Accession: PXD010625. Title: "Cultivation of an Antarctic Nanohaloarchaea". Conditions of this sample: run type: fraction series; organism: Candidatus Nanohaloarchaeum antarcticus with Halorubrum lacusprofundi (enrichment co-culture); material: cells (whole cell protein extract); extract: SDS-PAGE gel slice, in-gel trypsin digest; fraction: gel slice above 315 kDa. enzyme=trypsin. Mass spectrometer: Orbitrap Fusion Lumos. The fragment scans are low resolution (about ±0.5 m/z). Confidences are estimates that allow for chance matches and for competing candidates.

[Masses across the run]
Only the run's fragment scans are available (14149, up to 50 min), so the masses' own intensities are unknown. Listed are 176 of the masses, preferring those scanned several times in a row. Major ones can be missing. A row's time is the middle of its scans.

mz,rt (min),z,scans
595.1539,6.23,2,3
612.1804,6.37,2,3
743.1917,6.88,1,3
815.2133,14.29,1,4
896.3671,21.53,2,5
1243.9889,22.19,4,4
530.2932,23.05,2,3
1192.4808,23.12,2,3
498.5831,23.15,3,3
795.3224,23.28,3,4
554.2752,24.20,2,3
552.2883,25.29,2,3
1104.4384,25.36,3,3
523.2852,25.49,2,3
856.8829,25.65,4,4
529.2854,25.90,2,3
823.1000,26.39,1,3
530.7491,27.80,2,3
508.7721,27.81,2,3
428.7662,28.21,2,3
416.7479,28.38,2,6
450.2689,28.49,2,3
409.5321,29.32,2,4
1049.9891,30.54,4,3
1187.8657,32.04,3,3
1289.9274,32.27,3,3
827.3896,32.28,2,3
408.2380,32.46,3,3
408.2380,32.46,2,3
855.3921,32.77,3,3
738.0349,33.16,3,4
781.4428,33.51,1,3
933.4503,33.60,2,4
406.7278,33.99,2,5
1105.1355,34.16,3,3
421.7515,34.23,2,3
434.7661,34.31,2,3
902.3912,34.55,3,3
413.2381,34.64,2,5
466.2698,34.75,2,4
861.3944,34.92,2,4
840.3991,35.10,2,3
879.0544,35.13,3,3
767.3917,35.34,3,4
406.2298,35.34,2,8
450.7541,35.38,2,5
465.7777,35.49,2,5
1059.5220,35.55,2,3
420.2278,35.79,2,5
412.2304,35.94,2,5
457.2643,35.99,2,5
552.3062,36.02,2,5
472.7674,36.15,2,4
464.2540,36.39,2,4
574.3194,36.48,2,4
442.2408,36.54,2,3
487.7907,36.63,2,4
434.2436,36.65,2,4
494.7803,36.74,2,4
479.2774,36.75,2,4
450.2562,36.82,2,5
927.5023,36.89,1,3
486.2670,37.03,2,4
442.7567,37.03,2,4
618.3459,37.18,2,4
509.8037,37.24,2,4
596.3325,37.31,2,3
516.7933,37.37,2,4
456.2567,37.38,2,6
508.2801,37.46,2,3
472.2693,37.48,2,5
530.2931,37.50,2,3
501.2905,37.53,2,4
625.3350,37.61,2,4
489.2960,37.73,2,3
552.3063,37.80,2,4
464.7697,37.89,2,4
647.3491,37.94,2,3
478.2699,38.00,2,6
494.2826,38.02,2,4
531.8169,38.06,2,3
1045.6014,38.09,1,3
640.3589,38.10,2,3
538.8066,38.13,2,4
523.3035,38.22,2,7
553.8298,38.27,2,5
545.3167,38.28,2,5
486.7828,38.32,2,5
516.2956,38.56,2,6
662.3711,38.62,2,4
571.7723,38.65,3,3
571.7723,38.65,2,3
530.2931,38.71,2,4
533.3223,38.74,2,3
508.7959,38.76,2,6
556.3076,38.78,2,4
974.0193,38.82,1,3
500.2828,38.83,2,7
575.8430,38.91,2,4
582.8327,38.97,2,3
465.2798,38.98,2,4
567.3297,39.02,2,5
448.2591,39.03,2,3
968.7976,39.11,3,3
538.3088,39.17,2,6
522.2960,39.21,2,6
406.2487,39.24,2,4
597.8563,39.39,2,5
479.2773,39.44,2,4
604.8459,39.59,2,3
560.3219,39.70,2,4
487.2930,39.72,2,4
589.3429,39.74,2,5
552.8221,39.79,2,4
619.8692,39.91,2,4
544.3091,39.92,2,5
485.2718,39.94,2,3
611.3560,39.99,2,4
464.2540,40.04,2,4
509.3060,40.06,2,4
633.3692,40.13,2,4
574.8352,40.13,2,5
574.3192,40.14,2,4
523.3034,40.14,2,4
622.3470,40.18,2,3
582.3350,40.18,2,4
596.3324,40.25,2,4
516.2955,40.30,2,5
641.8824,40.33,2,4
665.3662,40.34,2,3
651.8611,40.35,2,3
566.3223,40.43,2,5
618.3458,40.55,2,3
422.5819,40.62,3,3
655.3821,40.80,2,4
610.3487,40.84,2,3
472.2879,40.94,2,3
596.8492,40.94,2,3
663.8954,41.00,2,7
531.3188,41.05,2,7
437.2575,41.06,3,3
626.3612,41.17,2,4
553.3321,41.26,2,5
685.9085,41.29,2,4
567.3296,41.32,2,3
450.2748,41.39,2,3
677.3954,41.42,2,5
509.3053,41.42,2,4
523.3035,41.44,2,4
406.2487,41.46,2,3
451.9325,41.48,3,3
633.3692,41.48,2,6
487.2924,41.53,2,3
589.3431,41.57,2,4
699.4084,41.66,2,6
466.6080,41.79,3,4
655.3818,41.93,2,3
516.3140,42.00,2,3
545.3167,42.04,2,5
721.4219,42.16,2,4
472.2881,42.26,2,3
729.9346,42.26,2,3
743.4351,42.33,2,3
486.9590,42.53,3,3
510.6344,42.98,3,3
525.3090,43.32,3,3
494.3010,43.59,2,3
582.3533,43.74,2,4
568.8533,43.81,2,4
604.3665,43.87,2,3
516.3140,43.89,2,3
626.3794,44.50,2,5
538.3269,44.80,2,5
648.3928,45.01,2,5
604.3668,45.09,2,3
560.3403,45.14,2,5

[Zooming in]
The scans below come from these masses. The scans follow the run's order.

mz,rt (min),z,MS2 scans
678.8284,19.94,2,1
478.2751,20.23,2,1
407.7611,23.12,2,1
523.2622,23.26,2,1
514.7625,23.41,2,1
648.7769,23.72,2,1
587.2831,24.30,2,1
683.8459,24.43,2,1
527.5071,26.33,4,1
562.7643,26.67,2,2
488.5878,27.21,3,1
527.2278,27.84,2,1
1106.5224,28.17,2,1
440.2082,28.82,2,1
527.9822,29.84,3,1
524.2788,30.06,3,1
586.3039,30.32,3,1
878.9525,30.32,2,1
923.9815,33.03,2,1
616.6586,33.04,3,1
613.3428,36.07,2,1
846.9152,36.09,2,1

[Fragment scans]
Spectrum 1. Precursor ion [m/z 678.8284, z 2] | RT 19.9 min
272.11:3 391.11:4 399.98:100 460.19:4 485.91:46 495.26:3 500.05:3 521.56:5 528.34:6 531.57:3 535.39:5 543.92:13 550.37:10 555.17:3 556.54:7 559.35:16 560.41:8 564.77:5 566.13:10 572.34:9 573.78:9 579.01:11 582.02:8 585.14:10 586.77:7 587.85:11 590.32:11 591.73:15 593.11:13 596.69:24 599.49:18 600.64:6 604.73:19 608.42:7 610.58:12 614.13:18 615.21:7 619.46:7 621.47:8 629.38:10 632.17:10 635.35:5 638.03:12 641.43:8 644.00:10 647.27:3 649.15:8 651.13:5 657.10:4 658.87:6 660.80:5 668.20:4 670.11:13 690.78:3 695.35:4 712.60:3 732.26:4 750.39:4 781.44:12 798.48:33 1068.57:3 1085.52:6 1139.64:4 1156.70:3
Annotated peaks: y7^2 (399.98); y9^2 (485.91); b6 (559.35); y5 (572.34); y11^2 (579.01); y12^2 (629.38); precursor-H2O^2 (670.11); y7-NH3 (781.44); y7 (798.48); y11-NH3 (1139.64); y11 (1156.70)
Hits:
1. VTADGDPESGRPR, probability 0.99

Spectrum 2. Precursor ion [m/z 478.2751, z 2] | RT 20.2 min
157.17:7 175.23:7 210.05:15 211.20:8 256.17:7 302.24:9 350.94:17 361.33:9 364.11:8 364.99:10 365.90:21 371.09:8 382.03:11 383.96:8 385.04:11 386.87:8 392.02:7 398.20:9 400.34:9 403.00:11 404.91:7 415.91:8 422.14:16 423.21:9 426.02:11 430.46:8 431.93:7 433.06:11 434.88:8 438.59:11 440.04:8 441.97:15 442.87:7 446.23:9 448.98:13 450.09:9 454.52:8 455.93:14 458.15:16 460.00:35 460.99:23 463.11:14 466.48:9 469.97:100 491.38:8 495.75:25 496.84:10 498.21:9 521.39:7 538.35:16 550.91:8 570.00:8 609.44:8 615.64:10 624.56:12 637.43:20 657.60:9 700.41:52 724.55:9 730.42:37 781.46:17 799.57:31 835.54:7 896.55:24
Annotated peaks: y1-H2O (157.17); y1 (175.23); b2 (256.17); y6^2 or y3-NH3 (302.24); y7^2 (350.94); y8^2 or y4-H2O (400.34); b5-NH3 (521.39); b5 (538.35); a6 (609.44); b6 (637.43); y7 (700.41); b7 (724.55); b8 (781.46); y8 (799.57)
Hits:
1. RVPNAVSGR, probability 0.99

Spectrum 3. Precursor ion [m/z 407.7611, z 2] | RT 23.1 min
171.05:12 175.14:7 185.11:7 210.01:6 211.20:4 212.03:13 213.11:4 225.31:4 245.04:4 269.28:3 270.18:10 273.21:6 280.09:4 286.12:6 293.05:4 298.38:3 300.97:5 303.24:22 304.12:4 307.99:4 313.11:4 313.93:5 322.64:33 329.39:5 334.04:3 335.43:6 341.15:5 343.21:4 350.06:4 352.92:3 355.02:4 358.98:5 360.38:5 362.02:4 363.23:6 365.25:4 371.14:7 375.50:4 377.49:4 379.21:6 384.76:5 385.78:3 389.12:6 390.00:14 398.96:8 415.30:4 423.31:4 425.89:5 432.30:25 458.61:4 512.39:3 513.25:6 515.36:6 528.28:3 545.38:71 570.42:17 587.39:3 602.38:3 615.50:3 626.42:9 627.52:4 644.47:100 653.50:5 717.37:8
Annotated peaks: b2 (171.05); y1 (175.14); b3 (270.18); y2 (303.24); y5^2 (322.64); b4-H2O (365.25); precursor-H2O^2 (398.96); y3-NH3 (415.30); y3 (432.30); b5 (512.39); y4 (545.38); y5-H2O (626.42); y5-H2O isotope (627.52); y5 (644.47)
Hits:
1. GIVLEKR, probability 0.95

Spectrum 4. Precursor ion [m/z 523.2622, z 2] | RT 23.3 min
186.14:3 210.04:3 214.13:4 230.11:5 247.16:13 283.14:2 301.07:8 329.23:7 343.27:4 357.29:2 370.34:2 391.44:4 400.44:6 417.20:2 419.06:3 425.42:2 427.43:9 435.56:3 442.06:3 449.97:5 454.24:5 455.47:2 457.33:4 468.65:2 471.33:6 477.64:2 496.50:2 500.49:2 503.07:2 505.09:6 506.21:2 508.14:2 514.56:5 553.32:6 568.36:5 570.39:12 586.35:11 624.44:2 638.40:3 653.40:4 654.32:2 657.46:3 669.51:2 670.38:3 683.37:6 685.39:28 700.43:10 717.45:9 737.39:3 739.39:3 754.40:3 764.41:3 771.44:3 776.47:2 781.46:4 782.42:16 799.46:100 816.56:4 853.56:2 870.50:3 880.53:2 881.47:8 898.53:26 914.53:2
Annotated peaks: b3 (230.11); y2 (247.16); a4 (301.07); b4 (329.23); b5 (457.33); b6-H2O (568.36); b6 (586.35); a7 (657.46); b7 (685.39); y6-NH3 (700.43); y6 (717.45); a8 (771.44); b8-H2O (781.46); b8-NH3 (782.42); b8 (799.46); y7 (816.56); a9 (870.50); b9-H2O (880.53); b9-NH3 (881.47); b9 (898.53); y8-NH3 (914.53)
Hits:
1. GGDVKEVNVE, probability 0.99

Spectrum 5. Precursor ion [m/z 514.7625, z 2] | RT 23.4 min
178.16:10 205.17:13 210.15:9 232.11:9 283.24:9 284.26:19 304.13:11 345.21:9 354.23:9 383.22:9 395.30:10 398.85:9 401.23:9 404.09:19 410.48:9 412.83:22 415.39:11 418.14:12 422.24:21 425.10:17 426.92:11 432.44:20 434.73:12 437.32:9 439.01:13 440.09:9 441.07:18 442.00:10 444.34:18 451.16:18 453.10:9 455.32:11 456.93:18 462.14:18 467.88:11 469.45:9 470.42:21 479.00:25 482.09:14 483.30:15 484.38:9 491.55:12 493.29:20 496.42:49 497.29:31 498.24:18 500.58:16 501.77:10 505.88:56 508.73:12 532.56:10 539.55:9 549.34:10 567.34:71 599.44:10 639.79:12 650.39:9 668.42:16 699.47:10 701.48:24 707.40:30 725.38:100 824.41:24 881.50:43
Annotated peaks: b2 (205.17); y2 (284.26); b3 (304.13); y8^2 (412.83); y4 (470.42); precursor-H2O^2 (505.88); y5-H2O (549.34); y5 (567.34); y6-H2O (650.39); y6 (668.42); y7 (725.38); y8 (824.41); y9 (881.50)
Hits:
1. FGVGTPADHK, probability 0.99

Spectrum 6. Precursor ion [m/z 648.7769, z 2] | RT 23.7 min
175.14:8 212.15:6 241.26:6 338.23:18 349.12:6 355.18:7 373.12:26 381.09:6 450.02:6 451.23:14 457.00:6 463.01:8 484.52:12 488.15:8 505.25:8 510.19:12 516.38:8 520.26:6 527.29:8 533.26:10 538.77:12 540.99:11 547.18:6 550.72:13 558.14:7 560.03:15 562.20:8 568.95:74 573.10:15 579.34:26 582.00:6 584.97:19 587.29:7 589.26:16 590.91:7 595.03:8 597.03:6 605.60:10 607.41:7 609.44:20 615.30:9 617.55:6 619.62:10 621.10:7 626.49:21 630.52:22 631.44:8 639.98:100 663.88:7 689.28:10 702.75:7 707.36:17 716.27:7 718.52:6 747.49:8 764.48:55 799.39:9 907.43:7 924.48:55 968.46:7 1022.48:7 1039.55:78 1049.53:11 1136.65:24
Annotated peaks: y1 (175.14); y2 (338.23); b3-H2O (355.18); b3 (373.12); y3 (451.23); a4 (505.25); y8^2 (520.26); b4 (533.26); y9-H2O^2 (560.03); y9^2 (568.95); y4 (579.34); precursor-H2O^2 (639.98); y5 (707.36); y6-NH3 (747.49); y6 (764.48); y7-NH3 (907.43); y7 (924.48); y8-NH3 (1022.48); y8 (1039.55); y9 (1136.65)
Hits:
1. C(+57.02)PDC(+57.02)GQQIYR, probability 0.99

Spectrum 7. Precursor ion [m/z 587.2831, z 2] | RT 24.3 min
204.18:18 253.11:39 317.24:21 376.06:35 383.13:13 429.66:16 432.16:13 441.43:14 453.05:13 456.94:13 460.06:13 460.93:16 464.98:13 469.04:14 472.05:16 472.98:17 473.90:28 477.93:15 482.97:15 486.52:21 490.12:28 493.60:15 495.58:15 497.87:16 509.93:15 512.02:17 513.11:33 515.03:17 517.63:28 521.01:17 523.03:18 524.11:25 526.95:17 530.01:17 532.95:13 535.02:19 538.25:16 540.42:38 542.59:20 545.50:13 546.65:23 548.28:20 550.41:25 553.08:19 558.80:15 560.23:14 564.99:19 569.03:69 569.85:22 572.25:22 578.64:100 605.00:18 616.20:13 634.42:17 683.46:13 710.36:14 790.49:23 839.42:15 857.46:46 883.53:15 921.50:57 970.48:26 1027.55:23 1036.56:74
Annotated peaks: y2 (204.18); b2 (253.11); y3 (317.24); b5 (540.42); precursor-H2O^2 (578.64); y6 (634.42); b7-H2O (710.36); y8 (790.49); b8-H2O (839.42); b8 (857.46); y9 (921.50); b9 (970.48); b10 (1027.55); y10 (1036.56)
Hits:
1. HDMGVSTEIGK, probability 0.99

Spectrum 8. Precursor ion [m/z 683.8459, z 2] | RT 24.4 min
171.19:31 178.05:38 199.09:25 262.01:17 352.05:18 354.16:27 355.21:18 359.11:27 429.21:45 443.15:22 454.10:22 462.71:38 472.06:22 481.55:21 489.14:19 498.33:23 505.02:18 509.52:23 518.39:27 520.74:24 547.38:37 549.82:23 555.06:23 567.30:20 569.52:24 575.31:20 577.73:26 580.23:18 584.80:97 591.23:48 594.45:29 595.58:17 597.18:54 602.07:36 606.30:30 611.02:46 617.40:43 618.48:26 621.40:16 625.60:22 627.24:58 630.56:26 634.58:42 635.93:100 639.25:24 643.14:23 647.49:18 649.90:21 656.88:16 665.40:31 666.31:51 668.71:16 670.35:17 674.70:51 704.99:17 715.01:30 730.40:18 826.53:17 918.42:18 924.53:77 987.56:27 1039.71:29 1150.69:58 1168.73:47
Annotated peaks: a2 (171.19); b2 (199.09); b4 (443.15); y4 (498.33); y9^2 (520.74); y5 (569.52); y10^2 (584.80); y11^2 (634.58); precursor-H2O^2 (674.70); y8 (924.53); y9 (1039.71); y10 (1168.73)
Hits:
1. VVEDPEEAKHTI, probability 0.99

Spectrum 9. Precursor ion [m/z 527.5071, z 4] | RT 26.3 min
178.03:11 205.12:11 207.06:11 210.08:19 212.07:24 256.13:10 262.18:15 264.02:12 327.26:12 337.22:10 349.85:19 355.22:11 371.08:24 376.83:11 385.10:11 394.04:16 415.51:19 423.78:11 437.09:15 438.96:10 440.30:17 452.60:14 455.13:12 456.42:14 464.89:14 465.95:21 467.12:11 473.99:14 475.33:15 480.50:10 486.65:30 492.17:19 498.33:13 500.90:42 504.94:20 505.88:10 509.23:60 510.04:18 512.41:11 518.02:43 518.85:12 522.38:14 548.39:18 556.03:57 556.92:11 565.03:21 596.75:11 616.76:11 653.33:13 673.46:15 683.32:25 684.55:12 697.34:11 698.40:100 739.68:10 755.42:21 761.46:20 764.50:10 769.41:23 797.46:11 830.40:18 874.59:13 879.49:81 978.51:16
Annotated peaks: b8^2 (440.30); y9^2 (500.90); y10-H2O^2 (556.03); y10^2 (565.03); y6 (698.40); b7 (764.50); y7 (769.41); b8 (879.49); b9 (978.51)
Hits:
1. LIHVGDEDVQAC(+57.02)AGTHVER with an M+1 precursor, probability 0.90

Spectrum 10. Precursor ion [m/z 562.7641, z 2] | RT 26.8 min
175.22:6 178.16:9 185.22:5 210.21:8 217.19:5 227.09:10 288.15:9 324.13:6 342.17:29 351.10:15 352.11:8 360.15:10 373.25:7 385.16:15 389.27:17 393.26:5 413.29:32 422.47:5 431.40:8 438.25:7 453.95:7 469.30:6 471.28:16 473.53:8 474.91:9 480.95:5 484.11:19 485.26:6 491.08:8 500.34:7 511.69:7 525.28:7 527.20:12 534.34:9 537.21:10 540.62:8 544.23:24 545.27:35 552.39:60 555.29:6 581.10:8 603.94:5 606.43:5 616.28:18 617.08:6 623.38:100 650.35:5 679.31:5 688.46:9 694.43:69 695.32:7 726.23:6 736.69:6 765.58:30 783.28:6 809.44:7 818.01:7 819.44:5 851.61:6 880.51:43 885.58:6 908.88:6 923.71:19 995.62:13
Annotated peaks: y1 (175.22); a2 (217.19); b2-H2O (227.09); y2 (288.15); b3-H2O (342.17); b3 (360.15); y3 (389.27); b4-H2O (413.29); y4-H2O (534.34); a6 (545.27); y4 (552.39); b6-H2O (555.29); y5-NH3 (606.43); y5 (623.38); y6 (694.43); y6 isotope (695.32); y7 (765.58); b8-H2O (819.44); y8 (880.51); y9 (995.62)
Hits:
1. EDDAAAYTLR, probability 0.99

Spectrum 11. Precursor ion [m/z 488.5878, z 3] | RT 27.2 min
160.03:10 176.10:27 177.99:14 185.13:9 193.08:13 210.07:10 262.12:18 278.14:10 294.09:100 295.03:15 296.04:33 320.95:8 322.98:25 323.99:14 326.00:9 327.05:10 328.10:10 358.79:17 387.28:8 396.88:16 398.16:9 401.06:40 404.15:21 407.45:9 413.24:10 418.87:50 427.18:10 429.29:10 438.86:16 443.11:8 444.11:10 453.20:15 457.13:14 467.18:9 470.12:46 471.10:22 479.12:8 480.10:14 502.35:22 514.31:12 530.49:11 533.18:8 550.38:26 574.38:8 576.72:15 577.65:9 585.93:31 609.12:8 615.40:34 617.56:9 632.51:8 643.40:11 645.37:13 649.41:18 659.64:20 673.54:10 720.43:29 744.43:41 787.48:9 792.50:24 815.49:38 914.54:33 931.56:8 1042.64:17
Annotated peaks: y2 (294.09); b3 (387.28); b4 (502.35); y4 (550.38); b10^2 (585.93); b5 (615.40); y10^2 (617.56); y5-NH3 (632.51); y5 (649.41); b11^2 (659.64); y6 (720.43); b6 (744.43); b7 (815.49); b8 (914.54); b9 (1042.64)
Hits:
1. TERDLEAVKQFQ, probability 0.99

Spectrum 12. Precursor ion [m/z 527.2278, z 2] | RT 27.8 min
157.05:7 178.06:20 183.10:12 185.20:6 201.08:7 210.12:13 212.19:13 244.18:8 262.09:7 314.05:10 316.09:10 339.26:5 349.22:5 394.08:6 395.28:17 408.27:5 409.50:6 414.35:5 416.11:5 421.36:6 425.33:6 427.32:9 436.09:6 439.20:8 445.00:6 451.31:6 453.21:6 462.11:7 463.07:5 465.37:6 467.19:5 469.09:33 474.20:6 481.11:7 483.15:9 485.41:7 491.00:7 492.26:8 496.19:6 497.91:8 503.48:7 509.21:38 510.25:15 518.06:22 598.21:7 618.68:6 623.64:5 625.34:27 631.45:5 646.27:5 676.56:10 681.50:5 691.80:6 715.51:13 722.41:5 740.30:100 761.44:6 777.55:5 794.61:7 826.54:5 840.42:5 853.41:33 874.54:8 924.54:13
Annotated peaks: b2-H2O (183.10); b2 (201.08); y3 (395.28); y7^2 (427.32); y4-H2O (492.26); y4 (510.25); precursor-H2O^2 (518.06); y5 (625.34); y6-H2O (722.41); y6 (740.30); y7 (853.41); y8 (924.54)
Hits:
1. (+42.01)-SALDDDGYR, probability 0.99

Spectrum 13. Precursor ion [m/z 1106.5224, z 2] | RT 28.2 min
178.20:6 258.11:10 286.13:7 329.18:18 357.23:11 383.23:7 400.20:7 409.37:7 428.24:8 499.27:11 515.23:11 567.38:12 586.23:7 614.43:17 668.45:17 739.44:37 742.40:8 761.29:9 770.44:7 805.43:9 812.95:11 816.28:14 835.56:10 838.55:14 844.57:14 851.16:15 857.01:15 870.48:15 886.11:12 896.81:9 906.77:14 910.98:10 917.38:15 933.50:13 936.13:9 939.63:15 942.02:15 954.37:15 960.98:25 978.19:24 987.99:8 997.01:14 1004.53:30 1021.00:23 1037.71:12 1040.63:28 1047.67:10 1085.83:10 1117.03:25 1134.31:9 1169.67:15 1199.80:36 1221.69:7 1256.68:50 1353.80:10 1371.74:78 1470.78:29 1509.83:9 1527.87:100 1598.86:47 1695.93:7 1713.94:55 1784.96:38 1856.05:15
Annotated peaks: a3 (258.11); b3 (286.13); b4 (357.23); a5 (400.20); y3 (409.37); b5 (428.24); b6 (499.27); y5 (567.38); b7 (614.43); y6 (668.45); y7 (739.44); b9 (742.40); y8 (838.55); y9 (939.63); y10 (1040.63); y11 (1169.67); y12 (1256.68); y13-H2O (1353.80); y13 (1371.74); y14 (1470.78); y15-H2O (1509.83); y15 (1527.87); y16 (1598.86); y17-H2O (1695.93); y17 (1713.94); y18 (1784.96); y19 (1856.05)
Hits:
1. VADAAADAGVDSETTVATGTAYR, probability 0.99

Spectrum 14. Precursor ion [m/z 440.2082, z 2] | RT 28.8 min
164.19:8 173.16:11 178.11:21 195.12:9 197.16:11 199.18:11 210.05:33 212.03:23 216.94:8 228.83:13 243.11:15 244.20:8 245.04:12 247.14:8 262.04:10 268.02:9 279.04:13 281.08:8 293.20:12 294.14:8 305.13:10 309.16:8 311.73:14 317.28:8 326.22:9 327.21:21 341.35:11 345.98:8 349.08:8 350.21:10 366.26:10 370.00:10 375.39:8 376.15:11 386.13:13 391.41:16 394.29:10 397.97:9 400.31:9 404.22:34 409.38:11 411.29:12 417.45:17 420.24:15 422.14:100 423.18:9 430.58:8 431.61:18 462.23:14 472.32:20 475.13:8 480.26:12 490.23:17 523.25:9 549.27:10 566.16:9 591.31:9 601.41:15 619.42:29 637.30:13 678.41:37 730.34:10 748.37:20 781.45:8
Annotated peaks: none made
Hits: unassigned

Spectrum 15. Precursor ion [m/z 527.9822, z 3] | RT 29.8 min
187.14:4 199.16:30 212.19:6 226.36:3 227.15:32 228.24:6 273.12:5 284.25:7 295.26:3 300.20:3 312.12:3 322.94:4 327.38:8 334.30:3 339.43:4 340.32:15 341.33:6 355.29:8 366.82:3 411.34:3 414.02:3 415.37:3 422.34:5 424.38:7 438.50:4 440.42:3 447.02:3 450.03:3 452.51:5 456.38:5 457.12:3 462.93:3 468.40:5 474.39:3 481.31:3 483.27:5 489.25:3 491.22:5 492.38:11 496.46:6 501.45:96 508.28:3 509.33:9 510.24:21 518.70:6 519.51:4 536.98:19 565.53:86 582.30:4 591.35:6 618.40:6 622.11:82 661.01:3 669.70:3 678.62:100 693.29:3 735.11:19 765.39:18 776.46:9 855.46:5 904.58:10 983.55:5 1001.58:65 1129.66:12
Annotated peaks: a2 (199.16); b2 (227.15); b3 (340.32); y9^2 (424.38); b5-H2O or y11-H2O^2 (492.38); b11^2 (496.46); y11^2 (501.45); b5 (510.24); y12^2 (536.98); y13^2 (565.53); y6 (591.35); y14^2 (622.11); y15^2 or b7 (678.62); y16^2 (735.11); y8 (776.46); y10 (904.58); y11 (1001.58); y13 (1129.66)
Hits:
1. ILLLGAPGAGKGTQSAK, probability 0.85
2. ILILGAPGAGKGTQSAK, probability 0.15

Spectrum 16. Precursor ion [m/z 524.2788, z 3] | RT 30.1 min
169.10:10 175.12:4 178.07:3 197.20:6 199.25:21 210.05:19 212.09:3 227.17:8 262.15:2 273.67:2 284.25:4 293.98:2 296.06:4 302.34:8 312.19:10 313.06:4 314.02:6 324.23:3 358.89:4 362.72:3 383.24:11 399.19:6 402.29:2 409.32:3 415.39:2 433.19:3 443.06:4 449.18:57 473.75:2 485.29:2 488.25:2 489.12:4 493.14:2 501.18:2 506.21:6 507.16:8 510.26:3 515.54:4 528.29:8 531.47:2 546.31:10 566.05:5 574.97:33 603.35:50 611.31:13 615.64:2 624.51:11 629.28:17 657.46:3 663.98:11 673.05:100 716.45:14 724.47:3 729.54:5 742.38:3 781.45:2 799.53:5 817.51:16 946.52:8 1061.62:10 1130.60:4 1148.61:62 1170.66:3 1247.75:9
Annotated peaks: y1 (175.12); a2 (199.25); b2 (227.17); y4^2 (273.67); y5^2 (302.34); y2 (312.19); b3 (324.23); y6^2 (358.89); y3 (383.24); y7^2 (409.32); y12^3 (449.18); y8^2 (473.75); b5 (510.26); y4-H2O (528.29); y9^2 (531.47); y4 (546.31); y10^2 (574.97); y5 (603.35); y11^2 (624.51); y12-H2O^2 (663.98); y12^2 (673.05); y6 (716.45); y13^2 (729.54); y7 (817.51); y8 (946.52); y9 (1061.62); y10-H2O (1130.60); y10 (1148.61); b11-H2O (1170.66); y11 (1247.75)
Hits:
1. ILPVSDETLGYAHR, probability 0.99

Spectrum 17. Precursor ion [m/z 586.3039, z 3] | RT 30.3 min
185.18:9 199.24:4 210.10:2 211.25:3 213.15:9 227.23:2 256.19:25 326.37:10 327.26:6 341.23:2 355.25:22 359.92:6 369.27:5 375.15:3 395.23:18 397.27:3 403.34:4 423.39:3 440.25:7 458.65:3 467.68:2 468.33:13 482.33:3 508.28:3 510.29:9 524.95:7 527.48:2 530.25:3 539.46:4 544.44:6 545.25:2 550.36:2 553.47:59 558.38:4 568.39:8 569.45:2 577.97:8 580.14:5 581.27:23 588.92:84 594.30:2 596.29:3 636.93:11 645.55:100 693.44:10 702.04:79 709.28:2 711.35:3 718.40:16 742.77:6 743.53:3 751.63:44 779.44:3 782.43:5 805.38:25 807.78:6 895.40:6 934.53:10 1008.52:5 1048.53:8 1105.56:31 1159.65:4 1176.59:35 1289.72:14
Annotated peaks: b3 (256.19); b4 (355.25); y3 (395.23); b5 (468.33); y4 (510.29); y9^2 (524.95); y10^2 (553.47); y5 (581.27); y11^2 or b12^2 (588.92); y12^2 (645.55); y13^2 (702.04); y6 (718.40); y14^2 (751.63); y7 (805.38); y8 or b10-H2O (934.53); y9 (1048.53); y10 (1105.56); y11 or b12 (1176.59); y12 (1289.72)
Hits:
1. AAIVILAGNESHADYGR, probability 0.99

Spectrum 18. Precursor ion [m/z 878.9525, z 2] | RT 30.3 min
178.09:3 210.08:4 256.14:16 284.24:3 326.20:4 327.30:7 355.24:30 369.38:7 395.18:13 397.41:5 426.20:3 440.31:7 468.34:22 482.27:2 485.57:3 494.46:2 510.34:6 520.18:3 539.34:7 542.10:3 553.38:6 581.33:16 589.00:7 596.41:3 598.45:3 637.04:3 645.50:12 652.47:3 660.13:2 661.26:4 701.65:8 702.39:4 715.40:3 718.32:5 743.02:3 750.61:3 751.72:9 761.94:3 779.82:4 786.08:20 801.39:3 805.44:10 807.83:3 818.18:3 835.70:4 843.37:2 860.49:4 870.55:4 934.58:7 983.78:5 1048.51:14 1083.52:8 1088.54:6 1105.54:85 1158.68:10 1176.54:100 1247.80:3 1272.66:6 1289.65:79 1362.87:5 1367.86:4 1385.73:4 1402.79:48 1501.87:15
The same neutral mass as scan 17, at another charge and at about the same time. The peaks in common include that scan's y4, y6, y7, y9, y10, y12, y12^2 and y14^2.
Annotated peaks: b3 (256.14); a4 (327.30); b4 (355.24); y3 (395.18); a5 (440.31); b5 (468.34); y4 (510.34); y5 or b6 (581.33); y12^2 (645.50); b7 (652.47); y6 (718.32); y14^2 (751.72); y7 (805.44); y9 (1048.51); y10-NH3 (1088.54); y10 (1105.54); b12-H2O (1158.68); y11 (1176.54); b13 (1247.80); y12-NH3 (1272.66); y12 (1289.65); b14 (1362.87); y13-NH3 (1385.73); y13 (1402.79); y14 (1501.87)
Hits:
1. AAIVILAGNESHADYGR, probability 0.99

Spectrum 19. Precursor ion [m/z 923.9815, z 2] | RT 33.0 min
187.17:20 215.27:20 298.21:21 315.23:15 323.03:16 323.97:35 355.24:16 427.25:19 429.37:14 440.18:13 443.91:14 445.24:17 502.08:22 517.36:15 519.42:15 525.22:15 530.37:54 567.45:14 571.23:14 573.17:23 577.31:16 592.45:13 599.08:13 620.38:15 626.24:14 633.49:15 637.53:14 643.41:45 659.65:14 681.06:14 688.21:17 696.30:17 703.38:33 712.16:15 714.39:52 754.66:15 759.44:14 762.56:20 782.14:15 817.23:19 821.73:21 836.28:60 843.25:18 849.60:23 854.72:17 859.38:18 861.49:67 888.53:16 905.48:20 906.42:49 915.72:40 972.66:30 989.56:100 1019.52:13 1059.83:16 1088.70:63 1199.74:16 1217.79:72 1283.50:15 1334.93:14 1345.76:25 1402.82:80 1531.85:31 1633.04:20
Annotated peaks: a2 (187.17); b2 (215.27); b3-H2O (298.21); b4-H2O (427.25); y4 (429.37); b4 (445.24); y5 (530.37); y6 (643.41); y7 (714.39); b7 (759.44); y15^2 (817.23); y8 (861.49); y9 (989.56); y10 (1088.70); y11-H2O (1199.74); y11 (1217.79); y12 (1345.76); y13 (1402.82); y14 (1531.85); y15 (1633.04)
Hits:
1. TLTEGQEVQFAITQGPK, probability 0.99

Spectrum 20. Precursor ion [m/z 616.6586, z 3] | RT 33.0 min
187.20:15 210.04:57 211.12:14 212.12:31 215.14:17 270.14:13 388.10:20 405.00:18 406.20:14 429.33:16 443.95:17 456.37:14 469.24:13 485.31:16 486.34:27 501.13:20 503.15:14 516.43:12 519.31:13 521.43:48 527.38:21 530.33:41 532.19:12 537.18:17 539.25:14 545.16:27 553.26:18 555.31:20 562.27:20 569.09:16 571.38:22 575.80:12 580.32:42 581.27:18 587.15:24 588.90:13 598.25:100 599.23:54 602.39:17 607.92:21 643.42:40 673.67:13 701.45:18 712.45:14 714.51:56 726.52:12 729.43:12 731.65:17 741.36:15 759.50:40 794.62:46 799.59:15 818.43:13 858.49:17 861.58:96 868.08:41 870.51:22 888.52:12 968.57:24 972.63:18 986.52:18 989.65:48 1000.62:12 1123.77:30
Annotated peaks: a2 (187.20); b2 (215.14); y4 (429.33); y5 (530.33); y10^2 (545.16); a6 (602.39); y6 (643.42); y12^2 (673.67); y7 (714.51); b7 (759.50); b8 (858.49); y8 (861.58); b9-H2O (968.57); y9-NH3 (972.63); b9 (986.52); y9 (989.65)
Hits:
1. TLTEGQEVQFAITQGPK with an M+1 precursor, probability 0.99

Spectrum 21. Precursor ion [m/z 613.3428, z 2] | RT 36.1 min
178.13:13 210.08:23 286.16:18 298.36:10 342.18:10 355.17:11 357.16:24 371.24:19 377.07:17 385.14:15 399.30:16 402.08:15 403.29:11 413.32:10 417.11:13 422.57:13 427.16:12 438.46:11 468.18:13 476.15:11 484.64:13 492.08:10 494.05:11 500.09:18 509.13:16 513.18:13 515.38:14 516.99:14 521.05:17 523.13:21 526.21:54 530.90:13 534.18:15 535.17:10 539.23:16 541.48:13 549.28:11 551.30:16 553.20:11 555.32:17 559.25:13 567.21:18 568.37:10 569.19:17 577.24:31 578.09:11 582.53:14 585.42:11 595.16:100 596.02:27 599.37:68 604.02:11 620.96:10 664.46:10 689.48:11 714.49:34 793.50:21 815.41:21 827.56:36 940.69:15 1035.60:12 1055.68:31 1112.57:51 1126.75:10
Annotated peaks: b3 (286.16); a4 (371.24); b4 (399.30); y5 (599.37); y6 (714.49); y7 (827.56); y8 (940.69); y9 (1055.68); y10 (1126.75)
Hits:
1. VADLLDPDVLR, probability 0.99

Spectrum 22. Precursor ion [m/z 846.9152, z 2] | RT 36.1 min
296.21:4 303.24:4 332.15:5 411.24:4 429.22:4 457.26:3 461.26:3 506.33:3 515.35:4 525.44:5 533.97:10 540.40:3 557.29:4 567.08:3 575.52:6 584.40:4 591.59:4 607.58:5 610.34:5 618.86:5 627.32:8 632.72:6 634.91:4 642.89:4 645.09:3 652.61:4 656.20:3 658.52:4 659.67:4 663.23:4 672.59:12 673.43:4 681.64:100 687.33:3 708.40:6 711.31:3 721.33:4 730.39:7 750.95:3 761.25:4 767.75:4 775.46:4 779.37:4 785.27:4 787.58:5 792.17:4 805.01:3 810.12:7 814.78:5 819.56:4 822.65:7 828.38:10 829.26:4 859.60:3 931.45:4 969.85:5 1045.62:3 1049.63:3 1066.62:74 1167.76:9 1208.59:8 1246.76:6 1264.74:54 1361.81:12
Annotated peaks: b3 (332.15); b4-H2O (411.24); b4 (429.22); y4 (506.33); y9^2 (533.97); y5 (607.58); b6 (627.32); y12-H2O^2 (672.59); y12^2 (681.64); y6 (708.40); y7 (822.65); y9-NH3 (1049.63); y9 (1066.62); y10 (1167.76); y11-H2O (1246.76); y11 (1264.74); y12 (1361.81)
Hits:
1. TDDPPTPFNTTAFIR, probability 0.99

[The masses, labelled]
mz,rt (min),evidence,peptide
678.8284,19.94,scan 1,VTADGDPESGRPR
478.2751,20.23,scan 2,RVPNAVSGR
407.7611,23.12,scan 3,GIVLEKR
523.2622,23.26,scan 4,GGDVKEVNVE
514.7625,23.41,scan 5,FGVGTPADHK
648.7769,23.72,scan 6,C(+57.02)PDC(+57.02)GQQIYR
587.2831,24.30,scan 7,HDMGVSTEIGK
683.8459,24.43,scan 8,VVEDPEEAKHTI
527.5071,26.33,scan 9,LIHVGDEDVQAC(+57.02)AGTHVER with an M+1 precursor
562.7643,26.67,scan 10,EDDAAAYTLR
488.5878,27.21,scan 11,TERDLEAVKQFQ
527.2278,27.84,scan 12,(+42.01)-SALDDDGYR
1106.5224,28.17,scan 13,VADAAADAGVDSETTVATGTAYR
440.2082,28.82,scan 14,unassigned
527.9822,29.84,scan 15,ILLLGAPGAGKGTQSAK
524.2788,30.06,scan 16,ILPVSDETLGYAHR
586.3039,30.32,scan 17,AAIVILAGNESHADYGR
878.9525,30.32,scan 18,AAIVILAGNESHADYGR
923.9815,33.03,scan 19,TLTEGQEVQFAITQGPK
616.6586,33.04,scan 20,TLTEGQEVQFAITQGPK with an M+1 precursor
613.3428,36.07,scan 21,VADLLDPDVLR
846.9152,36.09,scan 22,TDDPPTPFNTTAFIR